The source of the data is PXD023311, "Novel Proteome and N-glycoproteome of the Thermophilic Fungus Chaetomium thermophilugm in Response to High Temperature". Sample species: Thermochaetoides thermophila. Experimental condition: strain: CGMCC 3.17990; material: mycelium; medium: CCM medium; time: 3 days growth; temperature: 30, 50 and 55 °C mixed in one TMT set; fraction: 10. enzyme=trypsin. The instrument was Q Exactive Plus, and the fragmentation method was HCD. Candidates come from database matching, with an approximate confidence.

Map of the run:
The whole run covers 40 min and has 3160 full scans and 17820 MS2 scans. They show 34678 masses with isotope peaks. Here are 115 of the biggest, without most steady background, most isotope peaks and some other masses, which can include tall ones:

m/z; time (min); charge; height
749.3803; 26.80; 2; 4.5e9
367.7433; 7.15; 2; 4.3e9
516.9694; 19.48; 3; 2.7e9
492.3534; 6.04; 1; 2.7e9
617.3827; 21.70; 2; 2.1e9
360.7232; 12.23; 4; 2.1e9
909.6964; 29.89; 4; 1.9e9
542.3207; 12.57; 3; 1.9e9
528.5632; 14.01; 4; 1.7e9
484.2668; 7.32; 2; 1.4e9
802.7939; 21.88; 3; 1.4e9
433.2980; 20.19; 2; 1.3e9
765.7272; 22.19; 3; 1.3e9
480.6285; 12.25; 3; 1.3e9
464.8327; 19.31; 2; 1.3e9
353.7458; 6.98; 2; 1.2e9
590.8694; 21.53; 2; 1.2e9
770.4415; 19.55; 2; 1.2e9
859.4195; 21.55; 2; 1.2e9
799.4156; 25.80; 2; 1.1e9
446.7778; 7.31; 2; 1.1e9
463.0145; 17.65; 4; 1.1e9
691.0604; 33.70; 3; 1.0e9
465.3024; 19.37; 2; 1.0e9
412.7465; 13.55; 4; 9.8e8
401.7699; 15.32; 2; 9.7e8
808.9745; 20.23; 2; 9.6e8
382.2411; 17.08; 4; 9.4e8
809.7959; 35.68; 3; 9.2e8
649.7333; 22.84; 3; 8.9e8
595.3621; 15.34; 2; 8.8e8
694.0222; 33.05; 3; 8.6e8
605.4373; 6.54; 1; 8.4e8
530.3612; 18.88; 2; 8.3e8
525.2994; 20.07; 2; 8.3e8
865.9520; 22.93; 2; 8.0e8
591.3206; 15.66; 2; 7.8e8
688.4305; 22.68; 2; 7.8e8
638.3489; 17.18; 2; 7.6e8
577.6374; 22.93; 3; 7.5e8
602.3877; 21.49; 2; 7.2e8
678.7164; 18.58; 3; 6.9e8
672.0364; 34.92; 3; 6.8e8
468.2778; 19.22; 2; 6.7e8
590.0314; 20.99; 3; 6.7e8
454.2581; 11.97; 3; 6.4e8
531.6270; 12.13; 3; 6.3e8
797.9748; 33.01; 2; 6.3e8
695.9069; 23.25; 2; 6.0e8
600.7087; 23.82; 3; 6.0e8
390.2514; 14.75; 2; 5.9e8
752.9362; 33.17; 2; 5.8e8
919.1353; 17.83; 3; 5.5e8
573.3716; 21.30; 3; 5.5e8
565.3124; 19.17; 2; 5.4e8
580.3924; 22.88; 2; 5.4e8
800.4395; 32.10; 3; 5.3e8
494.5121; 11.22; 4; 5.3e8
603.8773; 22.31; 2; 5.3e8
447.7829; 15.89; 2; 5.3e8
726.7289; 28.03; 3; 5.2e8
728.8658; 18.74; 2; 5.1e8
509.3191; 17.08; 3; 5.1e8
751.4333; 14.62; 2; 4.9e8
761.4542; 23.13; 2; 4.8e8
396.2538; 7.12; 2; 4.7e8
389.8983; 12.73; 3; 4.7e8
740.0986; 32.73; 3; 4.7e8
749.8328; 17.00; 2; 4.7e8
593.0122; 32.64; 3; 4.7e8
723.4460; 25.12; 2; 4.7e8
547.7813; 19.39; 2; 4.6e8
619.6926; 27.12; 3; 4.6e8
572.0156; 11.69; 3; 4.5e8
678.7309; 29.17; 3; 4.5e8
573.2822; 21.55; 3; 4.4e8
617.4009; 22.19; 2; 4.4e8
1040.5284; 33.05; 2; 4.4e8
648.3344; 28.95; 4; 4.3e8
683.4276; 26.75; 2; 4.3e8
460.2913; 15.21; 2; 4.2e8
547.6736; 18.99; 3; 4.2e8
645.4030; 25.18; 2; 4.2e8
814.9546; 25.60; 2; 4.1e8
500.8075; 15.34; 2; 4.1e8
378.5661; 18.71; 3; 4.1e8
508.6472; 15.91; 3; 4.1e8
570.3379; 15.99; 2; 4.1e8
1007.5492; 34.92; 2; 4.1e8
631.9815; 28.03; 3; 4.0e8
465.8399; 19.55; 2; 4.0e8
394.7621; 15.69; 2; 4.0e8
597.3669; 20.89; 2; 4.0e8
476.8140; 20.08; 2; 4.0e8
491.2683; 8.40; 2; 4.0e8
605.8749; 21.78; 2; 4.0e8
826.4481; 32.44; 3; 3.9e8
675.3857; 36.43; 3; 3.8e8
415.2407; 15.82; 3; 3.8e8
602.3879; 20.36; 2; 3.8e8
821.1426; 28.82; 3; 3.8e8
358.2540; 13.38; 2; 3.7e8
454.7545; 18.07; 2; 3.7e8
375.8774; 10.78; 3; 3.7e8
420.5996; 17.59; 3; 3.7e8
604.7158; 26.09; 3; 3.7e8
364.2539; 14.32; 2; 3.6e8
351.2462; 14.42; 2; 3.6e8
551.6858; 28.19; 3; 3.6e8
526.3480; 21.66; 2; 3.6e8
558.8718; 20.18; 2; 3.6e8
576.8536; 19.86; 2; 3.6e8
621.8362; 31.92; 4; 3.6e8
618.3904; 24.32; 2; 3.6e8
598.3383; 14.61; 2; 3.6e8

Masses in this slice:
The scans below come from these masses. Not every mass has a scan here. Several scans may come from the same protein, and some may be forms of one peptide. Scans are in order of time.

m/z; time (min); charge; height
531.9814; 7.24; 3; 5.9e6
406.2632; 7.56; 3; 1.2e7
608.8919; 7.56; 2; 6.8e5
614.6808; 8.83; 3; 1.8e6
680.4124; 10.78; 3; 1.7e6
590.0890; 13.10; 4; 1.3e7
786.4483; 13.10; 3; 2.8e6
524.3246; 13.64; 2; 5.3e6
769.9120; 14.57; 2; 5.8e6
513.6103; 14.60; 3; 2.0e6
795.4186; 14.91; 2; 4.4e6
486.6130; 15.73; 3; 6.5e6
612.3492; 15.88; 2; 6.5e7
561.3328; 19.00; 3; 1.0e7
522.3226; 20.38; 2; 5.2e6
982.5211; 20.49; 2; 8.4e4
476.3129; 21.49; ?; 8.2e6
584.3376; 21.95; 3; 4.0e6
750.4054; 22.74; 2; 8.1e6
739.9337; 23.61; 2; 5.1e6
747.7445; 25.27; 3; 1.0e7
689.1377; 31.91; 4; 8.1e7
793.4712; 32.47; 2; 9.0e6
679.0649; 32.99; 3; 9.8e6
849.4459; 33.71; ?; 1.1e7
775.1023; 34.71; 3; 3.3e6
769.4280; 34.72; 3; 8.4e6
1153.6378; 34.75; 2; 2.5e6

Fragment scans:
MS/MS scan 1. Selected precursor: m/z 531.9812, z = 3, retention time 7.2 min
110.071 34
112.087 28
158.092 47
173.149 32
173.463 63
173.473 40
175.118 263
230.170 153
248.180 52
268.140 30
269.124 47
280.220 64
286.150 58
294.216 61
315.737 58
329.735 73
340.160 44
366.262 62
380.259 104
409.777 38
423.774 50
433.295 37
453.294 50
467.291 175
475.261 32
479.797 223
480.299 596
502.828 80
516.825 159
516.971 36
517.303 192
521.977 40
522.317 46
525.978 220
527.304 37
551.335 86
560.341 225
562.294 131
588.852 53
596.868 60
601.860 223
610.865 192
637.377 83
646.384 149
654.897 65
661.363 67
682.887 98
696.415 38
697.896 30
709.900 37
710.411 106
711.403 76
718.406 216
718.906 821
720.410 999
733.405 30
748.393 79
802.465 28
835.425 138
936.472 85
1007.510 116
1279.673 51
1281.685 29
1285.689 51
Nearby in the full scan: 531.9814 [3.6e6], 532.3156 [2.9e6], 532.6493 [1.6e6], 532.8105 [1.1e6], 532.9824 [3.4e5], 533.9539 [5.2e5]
Ranking:
  (tmt)-K(tmt)ATSSVSTAQR (prob. 99%)
Source protein: Ribosome biogenesis protein YTM1 (YTM1, G0SFB5, Chaetomium thermophilum)
Ions assigned:
- 112.087: R-NH3 immonium
- 158.092: y1-NH3
- 175.118: y1
- 230.170: whole tag
- 286.150: y2-NH3
- 294.216: b1²⁺
- 329.735: b2²⁺
- 380.259: b3²⁺
- 423.774: b4²⁺
- 467.291: b5²⁺
- 475.261: y4
- 516.825: b6²⁺
- 525.978: precursor-H2O³⁺
- 551.335: b7-H2O²⁺
- 560.341: b7²⁺
- 562.294: y5
- 601.860: b8-H2O²⁺
- 610.865: b8²⁺
- 637.377: b9-H2O²⁺
- 646.384: b9²⁺
- 661.363: y6
- 710.411: b10²⁺
- 748.393: y7
- 835.425: y8
- 936.472: y9
- 1007.510: y10

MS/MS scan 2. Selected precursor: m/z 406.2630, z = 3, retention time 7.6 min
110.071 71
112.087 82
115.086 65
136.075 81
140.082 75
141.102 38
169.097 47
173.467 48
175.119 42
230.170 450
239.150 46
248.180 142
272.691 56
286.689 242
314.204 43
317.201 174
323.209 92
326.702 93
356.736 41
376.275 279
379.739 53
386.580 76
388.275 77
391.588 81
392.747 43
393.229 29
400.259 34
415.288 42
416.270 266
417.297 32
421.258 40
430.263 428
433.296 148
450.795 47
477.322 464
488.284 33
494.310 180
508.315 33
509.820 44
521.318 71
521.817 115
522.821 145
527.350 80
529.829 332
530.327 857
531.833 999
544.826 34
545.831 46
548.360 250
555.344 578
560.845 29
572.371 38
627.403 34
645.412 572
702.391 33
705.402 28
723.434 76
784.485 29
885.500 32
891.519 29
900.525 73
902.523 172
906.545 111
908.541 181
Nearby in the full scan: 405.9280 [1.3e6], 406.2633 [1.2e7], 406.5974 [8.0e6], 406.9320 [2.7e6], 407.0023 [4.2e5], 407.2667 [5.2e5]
Ranking:
  (tmt)-SVRPATK(tmt) (prob. 99%)
Source protein: Ribosome biogenesis protein YTM1 (YTM1, G0SFB5, Chaetomium thermophilum)
Ions assigned:
- 112.087: R-NH3 immonium
- 230.170: whole tag
- 286.689: b3²⁺
- 314.204: y4-H2O²⁺
- 317.201: b1
- 323.209: y4²⁺
- 326.702: b4-NH3²⁺
- 376.275: y1
- 388.275: a2
- 392.747: y5-NH3²⁺
- 400.259: precursor-H2O³⁺
- 416.270: b2
- 421.258: b6²⁺
- 450.795: y6²⁺
- 477.322: y2
- 548.360: y3
- 555.344: b3-NH3
- 572.371: b3
- 627.403: y4-H2O
- 645.412: y4
- 723.434: b5-NH3
- 784.485: y5-NH3

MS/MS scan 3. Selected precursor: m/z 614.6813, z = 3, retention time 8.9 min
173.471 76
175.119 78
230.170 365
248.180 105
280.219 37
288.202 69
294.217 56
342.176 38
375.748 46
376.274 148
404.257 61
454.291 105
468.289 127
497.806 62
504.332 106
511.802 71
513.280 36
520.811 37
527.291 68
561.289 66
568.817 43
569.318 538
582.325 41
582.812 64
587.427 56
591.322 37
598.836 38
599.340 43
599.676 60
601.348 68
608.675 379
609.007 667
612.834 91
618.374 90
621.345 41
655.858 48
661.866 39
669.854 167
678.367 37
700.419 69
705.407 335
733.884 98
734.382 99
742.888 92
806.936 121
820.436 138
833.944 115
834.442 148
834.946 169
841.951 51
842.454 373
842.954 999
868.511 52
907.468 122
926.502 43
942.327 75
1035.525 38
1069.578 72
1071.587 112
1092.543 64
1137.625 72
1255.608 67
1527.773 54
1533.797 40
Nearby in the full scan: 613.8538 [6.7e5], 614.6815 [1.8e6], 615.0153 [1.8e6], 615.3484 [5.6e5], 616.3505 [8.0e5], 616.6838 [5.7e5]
Ranking:
  (tmt)-K(tmt)YGQSDSNQK(tmt) (prob. 99%)
Source protein: protein-ribulosamine 3-kinase (CTHT_0007490, G0RYQ2, Chaetomium thermophilum)
Ions assigned:
- 230.170: whole tag
- 294.217: b1²⁺
- 375.748: b2²⁺
- 376.274: y1
- 404.257: b3²⁺
- 468.289: b4²⁺
- 504.332: y2
- 511.802: b5²⁺
- 569.318: b6²⁺
- 587.427: b1
- 601.348: y3-NH3
- 608.675: precursor-H2O³⁺
- 609.007: precursor-NH3³⁺
- 612.834: b7²⁺
- 618.374: y3
- 669.854: b8²⁺
- 705.407: y4
- 733.884: b9²⁺
- 734.382: b9²⁺ iso1
- 820.436: y5
- 907.468: y6
- 1035.525: y7
- 1092.543: y8
- 1137.625: b6
- 1255.608: y9

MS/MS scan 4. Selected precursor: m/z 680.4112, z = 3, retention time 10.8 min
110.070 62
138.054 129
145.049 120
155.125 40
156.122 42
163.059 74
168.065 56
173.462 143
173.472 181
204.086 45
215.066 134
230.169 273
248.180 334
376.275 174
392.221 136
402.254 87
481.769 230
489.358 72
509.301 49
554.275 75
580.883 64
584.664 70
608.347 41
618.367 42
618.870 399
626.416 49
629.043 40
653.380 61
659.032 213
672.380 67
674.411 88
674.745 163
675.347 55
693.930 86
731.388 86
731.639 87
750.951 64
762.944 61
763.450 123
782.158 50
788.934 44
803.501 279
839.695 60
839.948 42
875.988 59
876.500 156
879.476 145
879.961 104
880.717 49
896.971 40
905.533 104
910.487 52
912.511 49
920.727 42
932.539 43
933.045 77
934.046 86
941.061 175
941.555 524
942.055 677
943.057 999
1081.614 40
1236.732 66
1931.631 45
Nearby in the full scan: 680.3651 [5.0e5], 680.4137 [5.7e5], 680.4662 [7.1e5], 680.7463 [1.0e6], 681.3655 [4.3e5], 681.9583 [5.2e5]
Ranking:
  (tmt)-TK(tmt)DK(tmt)PENYK(tmt) (prob. 55%)
Source protein: non-specific serine/threonine protein kinase (CTHT_0034970, G0S6N1, Chaetomium thermophilum), if the peptide is right
Ions assigned:
- 230.169: whole tag
- 376.275: y1
- 402.254: b3²⁺
- 580.883: b4²⁺
- 618.870: y6²⁺
- 653.380: y3
- 674.411: precursor-H2O³⁺
- 674.745: precursor-H2O³⁺ iso1
- 693.930: b6²⁺
- 750.951: b7²⁺
- 803.501: b3
- 879.476: y5
- 1236.732: y6

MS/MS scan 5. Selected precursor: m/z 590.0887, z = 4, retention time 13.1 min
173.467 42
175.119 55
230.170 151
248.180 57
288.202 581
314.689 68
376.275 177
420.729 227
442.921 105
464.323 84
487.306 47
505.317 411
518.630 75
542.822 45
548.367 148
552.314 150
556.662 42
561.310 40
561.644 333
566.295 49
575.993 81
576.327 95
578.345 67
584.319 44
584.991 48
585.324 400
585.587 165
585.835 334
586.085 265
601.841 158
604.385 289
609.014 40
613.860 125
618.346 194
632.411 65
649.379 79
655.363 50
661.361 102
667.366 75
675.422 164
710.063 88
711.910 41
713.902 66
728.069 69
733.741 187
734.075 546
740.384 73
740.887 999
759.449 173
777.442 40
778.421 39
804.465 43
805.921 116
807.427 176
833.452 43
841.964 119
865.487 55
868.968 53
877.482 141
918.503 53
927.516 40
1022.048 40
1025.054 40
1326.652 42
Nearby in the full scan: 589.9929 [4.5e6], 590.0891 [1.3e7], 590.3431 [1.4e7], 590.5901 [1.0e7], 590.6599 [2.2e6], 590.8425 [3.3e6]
Ranking:
  (tmt)-QNRPDK(tmt)ELNEAVEK(tmt) (prob. 99%)
Source protein: protein-ribulosamine 3-kinase (CTHT_0007490, G0RYQ2, Chaetomium thermophilum)
Ions assigned:
- 230.170: whole tag
- 314.689: b3²⁺
- 376.275: y1
- 420.729: b5²⁺
- 442.921: b7³⁺
- 487.306: y2-H2O
- 505.317: y2
- 518.630: b9³⁺
- 561.644: b10³⁺
- 585.324: b11³⁺
- 585.587: precursor-H2O⁴⁺
- 585.835: precursor-NH3⁴⁺
- 586.085: precursor-NH3⁴⁺ iso1
- 604.385: y3
- 618.346: b12³⁺
- 655.363: b7-NH3²⁺
- 661.361: b13³⁺
- 675.422: y4
- 711.910: b8-NH3²⁺
- 759.449: y9²⁺
- 777.442: b9²⁺
- 804.465: y5
- 833.452: b10-NH3²⁺
- 841.964: b10²⁺
- 865.487: y11²⁺
- 868.968: b11-NH3²⁺
- 877.482: b11²⁺
- 918.503: y6

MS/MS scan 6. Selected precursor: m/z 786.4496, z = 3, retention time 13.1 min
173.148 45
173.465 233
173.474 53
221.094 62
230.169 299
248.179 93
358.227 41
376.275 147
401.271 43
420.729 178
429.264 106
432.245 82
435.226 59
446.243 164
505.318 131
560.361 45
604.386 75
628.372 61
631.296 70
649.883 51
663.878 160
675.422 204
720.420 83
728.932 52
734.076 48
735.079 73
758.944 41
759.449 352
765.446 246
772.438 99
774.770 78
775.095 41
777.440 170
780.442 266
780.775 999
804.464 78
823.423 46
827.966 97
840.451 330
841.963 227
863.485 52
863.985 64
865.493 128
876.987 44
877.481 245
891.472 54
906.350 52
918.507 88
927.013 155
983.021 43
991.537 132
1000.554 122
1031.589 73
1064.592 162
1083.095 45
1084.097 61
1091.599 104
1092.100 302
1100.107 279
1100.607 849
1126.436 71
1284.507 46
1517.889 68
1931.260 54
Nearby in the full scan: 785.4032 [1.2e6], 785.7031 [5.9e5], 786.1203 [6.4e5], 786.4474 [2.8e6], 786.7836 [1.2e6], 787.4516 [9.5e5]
Same neutral mass as scan 5, at another charge and at about the same time. Recurring here: scan 5's y1, y2, y3, y4, y5, y6, y9²⁺ and y11²⁺.
Ranking:
  (tmt)-QNRPDK(tmt)ELNEAVEK(tmt) (prob. 99%)
Source protein: protein-ribulosamine 3-kinase (CTHT_0007490, G0RYQ2, Chaetomium thermophilum)
Ions assigned:
- 230.169: whole tag
- 358.227: b1
- 376.275: y1
- 420.729: b5²⁺
- 505.318: y2
- 604.386: y3
- 628.372: b3
- 663.878: b7²⁺
- 675.422: y4
- 720.420: b8²⁺
- 759.449: y9²⁺
- 777.440: b9²⁺
- 780.442: precursor-H2O³⁺
- 780.775: precursor-NH3³⁺
- 804.464: y5
- 823.423: b5-NH3
- 840.451: b5
- 841.963: b10²⁺
- 865.493: y11²⁺
- 877.481: b11²⁺
- 918.507: y6
- 927.013: b12²⁺
- 983.021: b13-NH3²⁺
- 991.537: b13²⁺
- 1000.554: y13²⁺
- 1031.589: y7
- 1517.889: y9

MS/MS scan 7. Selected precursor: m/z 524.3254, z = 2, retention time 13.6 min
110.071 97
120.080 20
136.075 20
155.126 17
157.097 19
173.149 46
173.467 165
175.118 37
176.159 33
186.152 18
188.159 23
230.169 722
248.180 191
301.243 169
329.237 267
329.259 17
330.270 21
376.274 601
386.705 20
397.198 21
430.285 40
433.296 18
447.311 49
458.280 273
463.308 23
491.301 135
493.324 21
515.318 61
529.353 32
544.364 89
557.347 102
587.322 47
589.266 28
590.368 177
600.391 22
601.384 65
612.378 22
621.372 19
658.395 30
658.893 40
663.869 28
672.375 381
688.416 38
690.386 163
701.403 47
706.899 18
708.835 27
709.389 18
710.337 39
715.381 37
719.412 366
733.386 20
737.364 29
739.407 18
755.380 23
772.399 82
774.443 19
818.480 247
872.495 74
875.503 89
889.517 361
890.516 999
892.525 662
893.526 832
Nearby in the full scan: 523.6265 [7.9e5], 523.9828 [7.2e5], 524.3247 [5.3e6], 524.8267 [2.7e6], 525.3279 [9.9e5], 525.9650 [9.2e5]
Ranking: unknown

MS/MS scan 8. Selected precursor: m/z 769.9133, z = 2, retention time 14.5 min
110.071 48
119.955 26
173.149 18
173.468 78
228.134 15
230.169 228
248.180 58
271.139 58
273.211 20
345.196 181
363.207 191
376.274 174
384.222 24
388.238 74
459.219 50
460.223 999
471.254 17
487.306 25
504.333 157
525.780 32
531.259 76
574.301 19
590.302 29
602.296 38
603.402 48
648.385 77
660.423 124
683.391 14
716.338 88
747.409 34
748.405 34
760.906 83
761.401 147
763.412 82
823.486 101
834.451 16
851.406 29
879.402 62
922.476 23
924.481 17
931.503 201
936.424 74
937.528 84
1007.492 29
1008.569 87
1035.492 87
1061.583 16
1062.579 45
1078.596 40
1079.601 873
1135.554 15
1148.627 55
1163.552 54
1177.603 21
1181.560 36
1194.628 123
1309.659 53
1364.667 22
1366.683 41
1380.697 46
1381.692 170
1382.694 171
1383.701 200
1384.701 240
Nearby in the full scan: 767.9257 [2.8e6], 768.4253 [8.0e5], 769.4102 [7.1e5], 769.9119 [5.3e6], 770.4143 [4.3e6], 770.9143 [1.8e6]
Ranking:
  (tmt)-DN(deam)AANYGVQK(tmt) (prob. 99%)
Source protein: NADH-ubiquinone oxidoreductase 49 kDa subunit-like protein (CTHT_0057080, G0SCG0, Chaetomium thermophilum)
Ions assigned:
- 228.134: internal-VQ
- 230.169: whole tag
- 345.196: b1
- 376.274: y1
- 460.223: b2
- 487.306: y2-NH3
- 504.333: y2
- 531.259: b3
- 574.301: a4
- 602.296: b4
- 603.402: y3
- 660.423: y4
- 716.338: b5
- 760.906: precursor-H2O²⁺
- 761.401: precursor-NH3²⁺
- 823.486: y5
- 851.406: a6
- 879.402: b6
- 936.424: b7
- 937.528: y6
- 1007.492: a8
- 1008.569: y7
- 1035.492: b8
- 1062.579: y8-NH3
- 1079.601: y8
- 1135.554: a9
- 1163.552: b9
- 1177.603: y9-NH3
- 1194.628: y9

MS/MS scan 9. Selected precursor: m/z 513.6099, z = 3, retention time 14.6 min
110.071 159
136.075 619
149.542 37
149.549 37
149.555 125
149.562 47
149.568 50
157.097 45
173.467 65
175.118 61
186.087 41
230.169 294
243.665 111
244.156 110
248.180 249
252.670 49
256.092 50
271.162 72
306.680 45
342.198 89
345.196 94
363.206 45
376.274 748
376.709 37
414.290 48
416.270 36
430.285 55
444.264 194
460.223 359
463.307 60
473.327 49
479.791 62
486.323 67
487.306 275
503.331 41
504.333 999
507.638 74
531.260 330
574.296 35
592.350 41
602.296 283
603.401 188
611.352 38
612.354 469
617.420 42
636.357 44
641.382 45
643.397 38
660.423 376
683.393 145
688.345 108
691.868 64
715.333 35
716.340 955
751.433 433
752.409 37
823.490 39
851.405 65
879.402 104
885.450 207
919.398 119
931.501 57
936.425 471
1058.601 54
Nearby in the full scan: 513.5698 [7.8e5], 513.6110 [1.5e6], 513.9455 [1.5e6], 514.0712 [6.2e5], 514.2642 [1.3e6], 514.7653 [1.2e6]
The same neutral mass as scan 8, at another charge and at about the same time. The peaks in common include scan 8's b5, b6, b7, y1, y2, y3, y4 and y5.
Ranking:
  (tmt)-DN(deam)AANYGVQK(tmt) (prob. 99%)
Source protein: NADH-ubiquinone oxidoreductase 49 kDa subunit-like protein (CTHT_0057080, G0SCG0, Chaetomium thermophilum)
Ions assigned:
- 136.075: Y immonium
- 157.097: internal-GV
- 186.087: internal-AN
- 230.169: whole tag
- 244.156: y2-NH3²⁺
- 252.670: y2²⁺
- 345.196: b1
- 376.274: y1
- 460.223: b2
- 486.323: y2-H2O
- 487.306: y2-NH3
- 504.333: y2
- 531.260: b3
- 602.296: b4
- 603.401: y3
- 643.397: y4-NH3
- 660.423: y4
- 688.345: a5
- 716.340: b5
- 823.490: y5
- 851.405: a6
- 879.402: b6
- 919.398: b7-NH3
- 936.425: b7

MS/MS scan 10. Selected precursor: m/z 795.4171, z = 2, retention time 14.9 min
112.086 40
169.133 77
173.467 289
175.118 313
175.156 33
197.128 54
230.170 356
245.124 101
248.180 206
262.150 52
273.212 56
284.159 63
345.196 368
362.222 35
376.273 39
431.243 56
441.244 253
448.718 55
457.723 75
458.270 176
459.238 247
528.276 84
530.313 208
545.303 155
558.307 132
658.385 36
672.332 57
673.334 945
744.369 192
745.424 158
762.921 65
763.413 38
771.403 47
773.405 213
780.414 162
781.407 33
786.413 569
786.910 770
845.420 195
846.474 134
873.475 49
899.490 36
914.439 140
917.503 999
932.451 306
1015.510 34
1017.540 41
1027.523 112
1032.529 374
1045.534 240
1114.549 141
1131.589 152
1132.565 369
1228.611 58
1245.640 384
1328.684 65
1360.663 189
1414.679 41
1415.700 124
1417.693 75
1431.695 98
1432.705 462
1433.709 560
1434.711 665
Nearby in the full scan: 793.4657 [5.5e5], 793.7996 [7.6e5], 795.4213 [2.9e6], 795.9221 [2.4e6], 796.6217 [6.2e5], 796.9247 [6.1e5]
Ranking:
  (tmt)-DNVDATSISPVSR (prob. 99%)
Source protein: Nucleoporin NUP85 (NUP85, G0SDQ4, Chaetomium thermophilum)
Ions assigned:
- 112.086: R-NH3 immonium
- 169.133: internal-PV-CO
- 175.118: y1
- 197.128: internal-PV
- 230.170: whole tag
- 245.124: y2-NH3
- 262.150: y2
- 284.159: internal-SPV
- 345.196: b1
- 431.243: a2
- 441.244: y4-NH3
- 458.270: y4
- 459.238: b2
- 528.276: y5-NH3
- 530.313: a3
- 545.303: y5
- 558.307: b3
- 658.385: y6
- 673.334: b4
- 744.369: b5
- 745.424: y7
- 786.413: precursor-H2O²⁺
- 786.910: precursor-NH3²⁺
- 845.420: b6
- 846.474: y8
- 899.490: y9-H2O
- 914.439: b7-H2O
- 917.503: y9
- 932.451: b7
- 1015.510: y10-NH3
- 1017.540: a8
- 1027.523: b8-H2O
- 1032.529: y10
- 1045.534: b8
- 1114.549: b9-H2O
- 1131.589: y11
- 1132.565: b9
- 1228.611: y12-NH3
- 1245.640: y12
- 1328.684: b11

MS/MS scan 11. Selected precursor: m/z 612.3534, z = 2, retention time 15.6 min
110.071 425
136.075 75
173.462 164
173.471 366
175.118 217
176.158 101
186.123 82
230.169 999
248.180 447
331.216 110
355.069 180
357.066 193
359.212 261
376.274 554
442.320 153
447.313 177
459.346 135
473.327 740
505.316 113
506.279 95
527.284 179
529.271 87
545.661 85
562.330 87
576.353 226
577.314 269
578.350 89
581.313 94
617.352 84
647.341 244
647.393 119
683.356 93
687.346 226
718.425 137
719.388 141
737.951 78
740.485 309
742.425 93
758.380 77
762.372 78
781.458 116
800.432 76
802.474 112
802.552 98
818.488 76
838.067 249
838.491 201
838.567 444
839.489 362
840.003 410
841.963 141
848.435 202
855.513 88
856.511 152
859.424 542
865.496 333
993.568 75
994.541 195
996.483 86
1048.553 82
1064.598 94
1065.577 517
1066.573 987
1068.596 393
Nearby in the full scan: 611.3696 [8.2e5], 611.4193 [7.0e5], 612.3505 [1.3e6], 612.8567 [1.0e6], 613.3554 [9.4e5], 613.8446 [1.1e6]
Ranking:
  (tmt)-EFAAAEK(tmt) (prob. 99%)
Source protein: BZIP domain-containing protein (CTHT_0007030, G0RYK6, Chaetomium thermophilum)
Ions assigned:
- 230.169: whole tag
- 331.216: a1
- 359.212: b1
- 376.274: y1
- 505.316: y2
- 506.279: b2
- 576.353: y3
- 577.314: b3
- 647.393: y4
- 718.425: y5
- 719.388: b5
- 848.435: b6
- 865.496: y6

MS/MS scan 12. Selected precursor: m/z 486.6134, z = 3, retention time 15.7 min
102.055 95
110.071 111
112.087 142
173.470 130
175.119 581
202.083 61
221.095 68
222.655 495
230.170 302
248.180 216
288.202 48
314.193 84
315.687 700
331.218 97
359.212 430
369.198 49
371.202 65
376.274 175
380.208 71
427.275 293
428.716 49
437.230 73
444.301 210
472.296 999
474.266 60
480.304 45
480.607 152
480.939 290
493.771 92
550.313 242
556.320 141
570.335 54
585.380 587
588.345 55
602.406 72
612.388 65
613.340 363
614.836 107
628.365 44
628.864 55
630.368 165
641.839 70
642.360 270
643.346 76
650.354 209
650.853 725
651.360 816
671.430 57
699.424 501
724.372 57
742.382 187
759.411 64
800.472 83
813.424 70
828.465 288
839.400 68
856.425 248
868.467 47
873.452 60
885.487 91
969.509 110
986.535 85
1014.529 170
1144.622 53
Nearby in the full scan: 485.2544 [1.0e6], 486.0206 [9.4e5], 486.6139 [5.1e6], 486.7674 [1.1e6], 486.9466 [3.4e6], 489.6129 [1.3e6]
Ranking:
  (tmt)-EILNEGELRR (prob. 99%)
Source protein: Thymidylate synthase (CTHT_0019530, G0S337, Chaetomium thermophilum)
Ions assigned:
- 102.055: E immonium
- 112.087: R-NH3 immonium
- 175.119: y1
- 222.655: y3²⁺
- 230.170: whole tag
- 314.193: y2-NH3
- 315.687: y5²⁺
- 331.218: y2
- 359.212: b1
- 371.202: y6-H2O²⁺
- 380.208: y6²⁺
- 427.275: y3-NH3
- 428.716: y7-NH3²⁺
- 437.230: y7²⁺
- 444.301: y3
- 472.296: b2
- 480.607: precursor-H2O³⁺
- 480.939: precursor-NH3³⁺
- 493.771: y8²⁺
- 550.313: y9²⁺
- 556.320: y4-NH3
- 585.380: b3
- 613.340: y5-NH3
- 630.368: y5
- 642.360: b9²⁺
- 671.430: a4
- 699.424: b4
- 742.382: y6-NH3
- 759.411: y6
- 800.472: a5
- 828.465: b5
- 856.425: y7-NH3
- 868.467: b6-NH3
- 873.452: y7
- 885.487: b6
- 969.509: y8-NH3
- 986.535: y8
- 1014.529: b7

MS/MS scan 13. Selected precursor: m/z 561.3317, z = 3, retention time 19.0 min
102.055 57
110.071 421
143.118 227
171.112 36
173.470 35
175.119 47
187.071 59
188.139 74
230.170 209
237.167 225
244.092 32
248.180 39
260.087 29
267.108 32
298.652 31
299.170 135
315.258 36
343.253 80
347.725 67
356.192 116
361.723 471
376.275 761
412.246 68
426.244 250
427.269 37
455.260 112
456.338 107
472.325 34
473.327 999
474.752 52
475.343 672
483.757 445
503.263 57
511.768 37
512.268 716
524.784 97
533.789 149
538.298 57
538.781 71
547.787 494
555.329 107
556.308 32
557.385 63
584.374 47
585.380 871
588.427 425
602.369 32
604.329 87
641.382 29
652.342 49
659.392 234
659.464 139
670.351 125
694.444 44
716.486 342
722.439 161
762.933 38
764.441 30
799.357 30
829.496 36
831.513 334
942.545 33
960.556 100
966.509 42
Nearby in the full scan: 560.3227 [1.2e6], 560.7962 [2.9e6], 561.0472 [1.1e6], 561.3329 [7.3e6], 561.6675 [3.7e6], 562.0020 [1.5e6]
Ranking:
  (tmt)-ILEHEN(deam)GALVK(tmt) (prob. 99%)
Source protein: Acylphosphatase-like domain-containing protein (CTHT_0009720, G0S0E4, Chaetomium thermophilum)
Ions assigned:
- 102.055: E immonium
- 110.071: H immonium
- 230.170: whole tag
- 244.092: internal-N(deam)GA
- 267.108: internal-EH
- 315.258: a1
- 343.253: b1
- 361.723: b4²⁺
- 376.275: y1
- 426.244: b5²⁺
- 456.338: b2
- 474.752: b6-H2O²⁺
- 475.343: y2
- 483.757: b6²⁺
- 503.263: b7-H2O²⁺
- 512.268: b7²⁺
- 538.781: b8-H2O²⁺
- 547.787: b8²⁺
- 555.329: precursor-H2O³⁺
- 557.385: a3
- 585.380: b3
- 588.427: y3
- 604.329: b9²⁺
- 659.464: y4
- 694.444: a4
- 716.486: y5
- 722.439: b4
- 831.513: y6
- 942.545: y7-H2O
- 960.556: y7
- 966.509: b6

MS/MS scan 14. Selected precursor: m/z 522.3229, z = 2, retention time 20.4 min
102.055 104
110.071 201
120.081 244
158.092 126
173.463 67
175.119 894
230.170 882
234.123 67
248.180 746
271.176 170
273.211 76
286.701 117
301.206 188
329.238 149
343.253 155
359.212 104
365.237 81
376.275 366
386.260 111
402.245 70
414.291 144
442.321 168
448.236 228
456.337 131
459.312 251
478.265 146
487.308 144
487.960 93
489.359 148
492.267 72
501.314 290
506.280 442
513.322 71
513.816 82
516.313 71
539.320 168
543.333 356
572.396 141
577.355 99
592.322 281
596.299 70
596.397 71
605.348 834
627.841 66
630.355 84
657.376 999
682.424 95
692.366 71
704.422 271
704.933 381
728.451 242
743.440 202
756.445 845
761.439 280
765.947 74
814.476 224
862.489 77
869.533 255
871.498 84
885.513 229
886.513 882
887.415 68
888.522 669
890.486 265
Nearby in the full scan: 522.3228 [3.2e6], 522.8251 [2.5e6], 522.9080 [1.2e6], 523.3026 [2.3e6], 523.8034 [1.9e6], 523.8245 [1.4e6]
Ranking:
  (tmt)-ALENVLR (prob. 99%)
Source protein: Nucleoporin NUP85 (NUP85, G0SDQ4, Chaetomium thermophilum)
Ions assigned:
- 102.055: E immonium
- 158.092: y1-NH3
- 175.119: y1
- 230.170: whole tag
- 271.176: y2-NH3
- 273.211: a1
- 301.206: b1
- 414.291: b2
- 501.314: y4
- 513.322: precursor-H2O²⁺
- 543.333: b3
- 630.355: y5
- 657.376: b4
- 728.451: a5
- 743.440: y6
- 756.445: b5
- 869.533: b6

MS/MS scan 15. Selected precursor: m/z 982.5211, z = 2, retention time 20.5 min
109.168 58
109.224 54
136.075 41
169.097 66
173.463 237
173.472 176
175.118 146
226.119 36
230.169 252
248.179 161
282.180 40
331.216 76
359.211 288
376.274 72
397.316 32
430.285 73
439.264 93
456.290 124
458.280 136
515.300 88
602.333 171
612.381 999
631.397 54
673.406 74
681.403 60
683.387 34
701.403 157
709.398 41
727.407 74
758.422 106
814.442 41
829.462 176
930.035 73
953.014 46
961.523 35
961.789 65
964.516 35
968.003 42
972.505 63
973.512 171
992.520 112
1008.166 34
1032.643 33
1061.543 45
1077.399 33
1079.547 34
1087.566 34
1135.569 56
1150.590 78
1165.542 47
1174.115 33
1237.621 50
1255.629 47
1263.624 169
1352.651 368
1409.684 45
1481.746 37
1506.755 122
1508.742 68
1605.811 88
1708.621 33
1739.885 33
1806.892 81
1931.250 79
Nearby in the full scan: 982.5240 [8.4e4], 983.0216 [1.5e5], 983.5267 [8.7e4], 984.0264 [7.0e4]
Ranking: unidentified

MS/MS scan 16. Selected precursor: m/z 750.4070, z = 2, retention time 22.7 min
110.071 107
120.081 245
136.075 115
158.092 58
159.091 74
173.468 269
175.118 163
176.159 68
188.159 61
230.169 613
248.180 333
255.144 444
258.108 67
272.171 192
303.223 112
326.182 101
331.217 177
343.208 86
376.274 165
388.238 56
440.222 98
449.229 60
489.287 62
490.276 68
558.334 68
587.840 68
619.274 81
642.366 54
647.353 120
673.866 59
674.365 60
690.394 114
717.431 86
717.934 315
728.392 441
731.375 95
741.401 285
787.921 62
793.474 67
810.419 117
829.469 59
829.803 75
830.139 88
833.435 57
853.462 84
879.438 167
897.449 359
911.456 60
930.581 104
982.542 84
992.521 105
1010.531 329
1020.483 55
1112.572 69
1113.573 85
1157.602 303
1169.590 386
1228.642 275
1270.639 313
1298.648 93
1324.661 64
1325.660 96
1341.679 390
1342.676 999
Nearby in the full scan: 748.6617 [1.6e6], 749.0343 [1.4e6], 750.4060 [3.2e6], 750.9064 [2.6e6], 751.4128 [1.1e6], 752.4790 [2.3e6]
Ranking:
  (tmt)-TGTGTYSIFAPR (prob. 99%)
Source protein: Thymidylate synthase (CTHT_0019530, G0S337, Chaetomium thermophilum)
Ions assigned:
- 120.081: F immonium
- 136.075: Y immonium
- 158.092: y1-NH3
- 175.118: y1
- 230.169: whole tag
- 255.144: y2-NH3
- 272.171: y2
- 303.223: a1
- 326.182: y3-NH3
- 331.217: b1
- 343.208: y3
- 388.238: b2
- 489.287: b3
- 490.276: y4
- 647.353: b5
- 690.394: y6
- 741.401: precursor-H2O²⁺
- 810.419: b6
- 853.462: y7
- 879.438: b7-H2O
- 897.449: b7
- 982.542: a8
- 992.521: b8-H2O
- 1010.531: b8
- 1112.572: y10
- 1113.573: y10 iso1
- 1157.602: b9
- 1169.590: y11
- 1228.642: b10

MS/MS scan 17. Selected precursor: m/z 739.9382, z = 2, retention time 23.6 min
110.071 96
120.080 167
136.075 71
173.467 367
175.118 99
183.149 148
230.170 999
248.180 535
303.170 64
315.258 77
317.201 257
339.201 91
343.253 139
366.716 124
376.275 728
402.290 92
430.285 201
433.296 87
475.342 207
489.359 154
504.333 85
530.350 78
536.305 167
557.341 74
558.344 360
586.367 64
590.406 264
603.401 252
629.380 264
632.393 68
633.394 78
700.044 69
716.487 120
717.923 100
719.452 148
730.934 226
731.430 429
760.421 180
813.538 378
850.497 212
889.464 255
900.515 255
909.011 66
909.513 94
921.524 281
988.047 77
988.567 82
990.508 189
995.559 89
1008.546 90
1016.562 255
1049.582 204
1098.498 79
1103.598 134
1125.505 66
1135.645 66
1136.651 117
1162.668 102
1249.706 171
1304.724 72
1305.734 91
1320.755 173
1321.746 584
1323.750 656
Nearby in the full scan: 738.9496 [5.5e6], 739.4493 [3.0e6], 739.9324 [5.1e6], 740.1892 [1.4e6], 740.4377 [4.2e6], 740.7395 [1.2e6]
Ranking:
  (tmt)-SLQAMETLK(tmt) (prob. 99%)
Source protein: SEC7 domain-containing protein (CTHT_0032010, G0S4X5, Chaetomium thermophilum)
Ions assigned:
- 230.170: whole tag
- 317.201: b1
- 376.275: y1
- 402.290: a2
- 430.285: b2
- 489.359: y2
- 530.350: a3
- 558.344: b3
- 590.406: y3
- 629.380: b4
- 719.452: y4
- 730.934: precursor-H2O²⁺
- 760.421: b5
- 850.497: y5
- 889.464: b6
- 921.524: y6
- 990.508: b7
- 1049.582: y7
- 1103.598: b8
- 1162.668: y8

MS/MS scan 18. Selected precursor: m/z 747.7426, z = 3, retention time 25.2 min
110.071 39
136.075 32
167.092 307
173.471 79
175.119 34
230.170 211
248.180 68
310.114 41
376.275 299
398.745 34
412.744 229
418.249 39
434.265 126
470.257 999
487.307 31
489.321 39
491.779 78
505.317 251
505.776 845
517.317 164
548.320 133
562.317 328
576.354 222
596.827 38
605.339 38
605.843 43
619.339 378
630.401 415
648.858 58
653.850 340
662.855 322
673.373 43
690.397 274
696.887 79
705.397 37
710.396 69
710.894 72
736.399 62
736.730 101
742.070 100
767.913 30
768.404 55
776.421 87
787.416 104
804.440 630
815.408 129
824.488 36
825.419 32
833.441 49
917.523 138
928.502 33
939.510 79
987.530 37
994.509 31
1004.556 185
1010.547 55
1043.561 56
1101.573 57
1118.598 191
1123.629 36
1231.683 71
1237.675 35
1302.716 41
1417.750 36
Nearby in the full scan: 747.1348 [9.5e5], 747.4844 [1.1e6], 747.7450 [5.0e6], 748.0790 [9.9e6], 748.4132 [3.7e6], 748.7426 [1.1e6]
Ranking:
  (tmt)-TSVLH(cam)DALNSINNAEK(tmt) (prob. 90%)
Source protein: 40S ribosomal protein S22-like protein (CTHT_0070090, G0SHI0, Chaetomium thermophilum)
Ions assigned:
- 110.071: H immonium
- 230.170: whole tag
- 310.114: internal-H(cam)D
- 376.275: y1
- 412.744: b5²⁺
- 418.249: b2
- 470.257: b6²⁺
- 487.307: y2-H2O
- 489.321: a3
- 505.317: y2
- 505.776: b7²⁺
- 517.317: b3
- 562.317: b8²⁺
- 576.354: y3
- 619.339: b9²⁺
- 630.401: b4
- 653.850: b10-H2O²⁺
- 662.855: b10²⁺
- 673.373: y4-NH3
- 690.397: y4
- 710.396: b11-H2O²⁺
- 710.894: b11-H2O²⁺ iso1
- 742.070: precursor-NH3³⁺
- 776.421: b12²⁺
- 787.416: y5-NH3
- 804.440: y5
- 824.488: b5
- 833.441: b13²⁺
- 917.523: y6
- 939.510: b6
- 987.530: y7-NH3
- 1004.556: y7
- 1010.547: b7
- 1101.573: y8-NH3
- 1118.598: y8
- 1123.629: b8
- 1231.683: y9
- 1237.675: b9
- 1302.716: y10
- 1417.750: y11

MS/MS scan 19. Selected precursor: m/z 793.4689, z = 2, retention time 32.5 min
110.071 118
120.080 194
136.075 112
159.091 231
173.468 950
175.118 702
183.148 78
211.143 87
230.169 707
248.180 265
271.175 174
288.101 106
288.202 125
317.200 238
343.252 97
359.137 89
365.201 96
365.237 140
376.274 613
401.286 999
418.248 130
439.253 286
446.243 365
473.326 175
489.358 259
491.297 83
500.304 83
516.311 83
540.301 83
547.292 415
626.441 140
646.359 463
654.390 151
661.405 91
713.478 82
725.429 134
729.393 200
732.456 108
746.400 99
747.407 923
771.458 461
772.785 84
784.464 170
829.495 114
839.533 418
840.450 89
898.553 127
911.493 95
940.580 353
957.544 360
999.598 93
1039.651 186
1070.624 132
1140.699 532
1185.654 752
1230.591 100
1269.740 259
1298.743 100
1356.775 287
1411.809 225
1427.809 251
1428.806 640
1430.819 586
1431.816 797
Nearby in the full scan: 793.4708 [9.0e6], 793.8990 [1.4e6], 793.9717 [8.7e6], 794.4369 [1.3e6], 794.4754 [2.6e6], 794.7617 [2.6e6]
Ranking:
  (tmt)-SETVTPLIDILR (prob. 99%)
Source protein: Acylphosphatase-like domain-containing protein (CTHT_0009720, G0S0E4, Chaetomium thermophilum)
Ions assigned:
- 175.118: y1
- 183.148: internal-PL-CO
- 211.143: internal-PL
- 230.169: whole tag
- 271.175: y2-NH3
- 288.202: y2
- 317.200: b1
- 401.286: y3
- 418.248: a2
- 439.253: internal-PLID
- 446.243: b2
- 516.311: y4
- 547.292: b3
- 646.359: b4
- 729.393: b5-H2O
- 747.407: b5
- 784.464: precursor-H2O²⁺
- 839.533: y7
- 940.580: y8
- 957.544: b7
- 1039.651: y9
- 1070.624: b8
- 1140.699: y10
- 1185.654: b9
- 1269.740: y11
- 1298.743: b10
- 1411.809: b11

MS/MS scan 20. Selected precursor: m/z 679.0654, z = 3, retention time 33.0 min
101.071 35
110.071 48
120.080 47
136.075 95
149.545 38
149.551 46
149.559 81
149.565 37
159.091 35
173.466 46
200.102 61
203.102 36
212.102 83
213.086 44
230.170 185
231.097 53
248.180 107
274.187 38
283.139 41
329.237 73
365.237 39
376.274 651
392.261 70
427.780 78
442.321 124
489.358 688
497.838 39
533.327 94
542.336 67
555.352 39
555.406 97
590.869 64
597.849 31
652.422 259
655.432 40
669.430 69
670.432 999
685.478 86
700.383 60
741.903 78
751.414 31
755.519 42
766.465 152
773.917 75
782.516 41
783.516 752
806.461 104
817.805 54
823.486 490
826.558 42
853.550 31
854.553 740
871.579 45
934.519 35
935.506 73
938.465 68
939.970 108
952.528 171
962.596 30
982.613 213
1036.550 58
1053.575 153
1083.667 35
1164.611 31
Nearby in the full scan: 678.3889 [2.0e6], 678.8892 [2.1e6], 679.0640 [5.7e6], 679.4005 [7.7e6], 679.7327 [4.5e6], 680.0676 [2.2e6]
Ranking:
  (tmt)-VILDLAQTEGNYLK(tmt) (prob. 99%)
Source protein: SEC7 domain-containing protein (CTHT_0032010, G0S4X5, Chaetomium thermophilum)
Ions assigned:
- 101.071: Q immonium
- 136.075: Y immonium
- 200.102: internal-AQ
- 203.102: internal-TE-CO
- 213.086: internal-TE-H2O
- 230.170: whole tag
- 231.097: internal-TE
- 329.237: b1
- 376.274: y1
- 442.321: b2
- 489.358: y2
- 555.406: b3
- 652.422: y3
- 670.432: b4
- 755.519: a5
- 766.465: y4
- 783.516: b5
- 806.461: y5-NH3
- 823.486: y5
- 826.558: a6
- 854.553: b6
- 934.519: y6-H2O
- 935.506: y6-NH3
- 952.528: y6
- 982.613: b7
- 1036.550: y7-NH3
- 1053.575: y7
- 1083.667: b8
- 1164.611: y8-NH3

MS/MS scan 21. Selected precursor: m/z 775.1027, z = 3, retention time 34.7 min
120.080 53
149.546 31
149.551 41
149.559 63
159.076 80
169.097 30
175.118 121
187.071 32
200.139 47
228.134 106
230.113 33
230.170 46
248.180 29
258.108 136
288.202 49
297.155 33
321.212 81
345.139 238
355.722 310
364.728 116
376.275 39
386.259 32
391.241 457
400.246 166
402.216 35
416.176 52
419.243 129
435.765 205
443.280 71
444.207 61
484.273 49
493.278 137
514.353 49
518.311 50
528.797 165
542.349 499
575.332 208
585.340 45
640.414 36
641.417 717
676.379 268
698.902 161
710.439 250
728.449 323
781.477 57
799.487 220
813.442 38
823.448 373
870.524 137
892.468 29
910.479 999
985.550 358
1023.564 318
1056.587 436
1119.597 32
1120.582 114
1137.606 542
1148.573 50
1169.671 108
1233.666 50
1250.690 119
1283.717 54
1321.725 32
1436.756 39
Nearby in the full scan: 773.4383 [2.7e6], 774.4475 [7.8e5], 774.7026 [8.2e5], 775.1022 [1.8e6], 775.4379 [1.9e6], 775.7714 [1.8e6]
Ranking:
  (tmt)-GVGVVSAADALNLSFTGVM(ox)LR at M+1 (prob. 90%)
Source protein: NADH-ubiquinone oxidoreductase 49 kDa subunit-like protein (CTHT_0057080, G0SCG0, Chaetomium thermophilum)
Ions assigned:
- 120.080: F immonium
- 175.118: y1
- 230.113: internal-SAA
- 230.170: whole tag
- 258.108: internal-AAD
- 288.202: y2
- 345.139: internal-SAAD
- 386.259: b2
- 443.280: b3
- 514.353: a4
- 542.349: b4
- 641.417: b5
- 710.439: b6-H2O
- 728.449: b6
- 781.477: b7-H2O
- 799.487: b7
- 870.524: b8
- 985.550: b9
- 1056.587: b10
- 1169.671: b11
- 1283.717: b12

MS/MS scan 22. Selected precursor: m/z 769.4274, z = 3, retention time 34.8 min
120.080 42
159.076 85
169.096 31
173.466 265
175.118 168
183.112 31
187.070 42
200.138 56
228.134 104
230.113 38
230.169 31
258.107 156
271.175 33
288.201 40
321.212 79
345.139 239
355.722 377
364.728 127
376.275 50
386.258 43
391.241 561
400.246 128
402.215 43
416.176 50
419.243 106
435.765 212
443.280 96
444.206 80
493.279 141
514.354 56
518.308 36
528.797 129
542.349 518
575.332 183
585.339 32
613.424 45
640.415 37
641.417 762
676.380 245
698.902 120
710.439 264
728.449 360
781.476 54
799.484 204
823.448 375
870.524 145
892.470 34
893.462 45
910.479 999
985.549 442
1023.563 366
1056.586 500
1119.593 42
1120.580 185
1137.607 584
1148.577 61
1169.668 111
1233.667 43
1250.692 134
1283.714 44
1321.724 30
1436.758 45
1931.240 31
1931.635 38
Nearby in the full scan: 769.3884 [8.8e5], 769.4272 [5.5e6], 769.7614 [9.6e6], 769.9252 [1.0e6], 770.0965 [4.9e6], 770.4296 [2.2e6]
Ranking:
  (tmt)-GVGVVSAADALNLSFTGVMLR (prob. 99%)
Source protein: NADH-ubiquinone oxidoreductase 49 kDa subunit-like protein (CTHT_0057080, G0SCG0, Chaetomium thermophilum)
Ions assigned:
- 120.080: F immonium
- 159.076: internal-SA
- 175.118: y1
- 187.070: internal-AD
- 200.138: internal-LN-CO
- 228.134: internal-LN
- 230.113: internal-SAA
- 230.169: whole tag
- 258.107: internal-AAD
- 271.175: y2-NH3
- 288.201: y2
- 345.139: internal-SAAD
- 386.258: b2
- 402.215: y3-NH3
- 419.243: y3
- 443.280: b3
- 514.354: a4
- 518.308: y4
- 542.349: b4
- 575.332: y5
- 613.424: a5
- 641.417: b5
- 676.380: y6
- 710.439: b6-H2O
- 728.449: b6
- 781.476: b7-H2O
- 799.484: b7
- 823.448: y7
- 870.524: b8
- 892.470: y8-H2O
- 910.479: y8
- 985.549: b9
- 1023.563: y9
- 1056.586: b10
- 1119.593: y10-H2O
- 1120.580: y10-NH3
- 1137.607: y10
- 1169.668: b11
- 1233.667: y11-NH3
- 1250.692: y11
- 1283.714: b12
- 1321.724: y12
- 1436.758: y13

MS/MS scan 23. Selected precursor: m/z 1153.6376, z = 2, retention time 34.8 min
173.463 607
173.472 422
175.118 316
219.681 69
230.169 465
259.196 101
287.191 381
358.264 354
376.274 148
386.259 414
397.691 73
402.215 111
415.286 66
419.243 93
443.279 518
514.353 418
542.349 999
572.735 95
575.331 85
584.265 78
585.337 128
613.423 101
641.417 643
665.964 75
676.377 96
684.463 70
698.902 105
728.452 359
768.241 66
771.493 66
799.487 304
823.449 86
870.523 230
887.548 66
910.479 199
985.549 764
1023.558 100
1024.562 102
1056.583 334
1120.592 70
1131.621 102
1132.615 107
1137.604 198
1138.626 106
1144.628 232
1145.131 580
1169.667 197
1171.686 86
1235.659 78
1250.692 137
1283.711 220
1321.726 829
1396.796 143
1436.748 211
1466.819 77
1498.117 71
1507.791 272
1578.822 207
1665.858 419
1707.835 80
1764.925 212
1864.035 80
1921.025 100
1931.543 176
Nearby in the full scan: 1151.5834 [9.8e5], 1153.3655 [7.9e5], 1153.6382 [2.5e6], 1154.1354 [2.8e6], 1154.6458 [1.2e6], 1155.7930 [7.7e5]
The same neutral mass as scan 22, in a different charge state and at about the same time. Recurring here: scan 22's y6, y7, y8, y9, y10, y11, y12 and y13.
Ranking:
  (tmt)-GVGVVSAADALNLSFTGVMLR (prob. 99%)
Source protein: NADH-ubiquinone oxidoreductase 49 kDa subunit-like protein (CTHT_0057080, G0SCG0, Chaetomium thermophilum)
Ions assigned:
- 175.118: y1
- 230.169: whole tag
- 259.196: a1
- 287.191: b1
- 358.264: a2
- 386.259: b2
- 402.215: y3-NH3
- 415.286: a3
- 419.243: y3
- 443.279: b3
- 514.353: a4
- 542.349: b4
- 575.331: y5
- 613.423: a5
- 641.417: b5
- 676.377: y6
- 728.452: b6
- 771.493: a7
- 799.487: b7
- 823.449: y7
- 870.523: b8
- 910.479: y8
- 985.549: b9
- 1023.558: y9
- 1024.562: y9 iso1
- 1056.583: b10
- 1137.604: y10
- 1144.628: precursor-H2O²⁺
- 1145.131: precursor-NH3²⁺
- 1169.667: b11
- 1250.692: y11
- 1283.711: b12
- 1321.726: y12
- 1396.796: b13
- 1436.748: y13
- 1507.791: y14
- 1578.822: y15
- 1665.858: y16
- 1764.925: y17
- 1921.025: y19

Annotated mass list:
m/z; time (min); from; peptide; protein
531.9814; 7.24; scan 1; (tmt)-K(tmt)ATSSVSTAQR; YTM1
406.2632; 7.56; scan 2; (tmt)-SVRPATK(tmt); YTM1
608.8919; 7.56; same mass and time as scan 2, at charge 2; (tmt)-SVRPATK(tmt); YTM1
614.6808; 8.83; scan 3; (tmt)-K(tmt)YGQSDSNQK(tmt); protein-ribulosamine 3-kinase (G0RYQ2)
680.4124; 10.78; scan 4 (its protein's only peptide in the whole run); (tmt)-TK(tmt)DK(tmt)PENYK(tmt) (uncertain); non-specific serine/threonine protein kinase (G0S6N1), if the peptide is right (rests on one peptide)
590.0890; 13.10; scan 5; (tmt)-QNRPDK(tmt)ELNEAVEK(tmt); protein-ribulosamine 3-kinase (G0RYQ2)
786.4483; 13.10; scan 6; (tmt)-QNRPDK(tmt)ELNEAVEK(tmt); protein-ribulosamine 3-kinase (G0RYQ2)
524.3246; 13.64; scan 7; unassigned; -
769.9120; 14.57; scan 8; (tmt)-DN(deam)AANYGVQK(tmt); NADH-ubiquinone oxidoreductase 49 kDa subunit-like protein (G0SCG0)
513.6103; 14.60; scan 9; (tmt)-DN(deam)AANYGVQK(tmt); NADH-ubiquinone oxidoreductase 49 kDa subunit-like protein (G0SCG0)
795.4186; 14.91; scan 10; (tmt)-DNVDATSISPVSR; NUP85
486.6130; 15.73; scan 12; (tmt)-EILNEGELRR; Thymidylate synthase (G0S337)
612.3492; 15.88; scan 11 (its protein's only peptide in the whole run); (tmt)-EFAAAEK(tmt); BZIP domain-containing protein (G0RYK6) (rests on one peptide)
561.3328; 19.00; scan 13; (tmt)-ILEHEN(deam)GALVK(tmt); Acylphosphatase-like domain-containing protein (G0S0E4)
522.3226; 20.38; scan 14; (tmt)-ALENVLR; NUP85
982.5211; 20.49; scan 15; unassigned; -
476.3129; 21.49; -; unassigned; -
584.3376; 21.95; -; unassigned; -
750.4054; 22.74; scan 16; (tmt)-TGTGTYSIFAPR; Thymidylate synthase (G0S337)
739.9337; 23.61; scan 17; (tmt)-SLQAMETLK(tmt); SEC7 domain-containing protein (G0S4X5)
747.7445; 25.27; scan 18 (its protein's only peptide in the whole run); (tmt)-TSVLH(cam)DALNSINNAEK(tmt); 40S ribosomal protein S22-like protein (G0SHI0) (rests on one peptide)
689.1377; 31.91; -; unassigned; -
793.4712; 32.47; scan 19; (tmt)-SETVTPLIDILR; Acylphosphatase-like domain-containing protein (G0S0E4)
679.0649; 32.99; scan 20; (tmt)-VILDLAQTEGNYLK(tmt); SEC7 domain-containing protein (G0S4X5)
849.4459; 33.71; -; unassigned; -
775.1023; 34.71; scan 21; (tmt)-GVGVVSAADALNLSFTGVM(ox)LR at M+1; NADH-ubiquinone oxidoreductase 49 kDa subunit-like protein (G0SCG0)
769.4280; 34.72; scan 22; (tmt)-GVGVVSAADALNLSFTGVMLR; NADH-ubiquinone oxidoreductase 49 kDa subunit-like protein (G0SCG0)
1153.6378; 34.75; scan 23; (tmt)-GVGVVSAADALNLSFTGVMLR; NADH-ubiquinone oxidoreductase 49 kDa subunit-like protein (G0SCG0)

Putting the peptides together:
- Scans 1 and 2: 2 peptides of Ribosome biogenesis protein YTM1 (YTM1, G0SFB5, Chaetomium thermophilum). These scans cover residues 277-287 and 420-426 of its 495 residues.
- Scans 3, 5 and 6: 2 peptides of protein-ribulosamine 3-kinase (CTHT_0007490, G0RYQ2, Chaetomium thermophilum). These scans cover residues 165-178 and 306-315 of its 318 residues.
- Scans 8, 9, 21, 22 and 23: 2 peptides of NADH-ubiquinone oxidoreductase 49 kDa subunit-like protein (CTHT_0057080, G0SCG0, Chaetomium thermophilum). These scans cover residues 89-98 and 317-337 of its 506 residues.
- Scans 10 and 14: 2 peptides of Nucleoporin NUP85 (NUP85, G0SDQ4, Chaetomium thermophilum). These scans cover residues 490-496 and 958-970 of its 1169 residues.
- Scans 12 and 16: 2 peptides of Thymidylate synthase (CTHT_0019530, G0S337, Chaetomium thermophilum). These scans cover residues 40-49 and 52-63 of its 352 residues.
- Scans 13 and 19: 2 peptides of Acylphosphatase-like domain-containing protein (CTHT_0009720, G0S0E4, Chaetomium thermophilum). These scans cover residues 202-213 and 392-402 of its 554 residues.
- Scans 17 and 20: 2 peptides of SEC7 domain-containing protein (CTHT_0032010, G0S4X5, Chaetomium thermophilum). These scans cover residues 973-986 and 1288-1296 of its 1861 residues.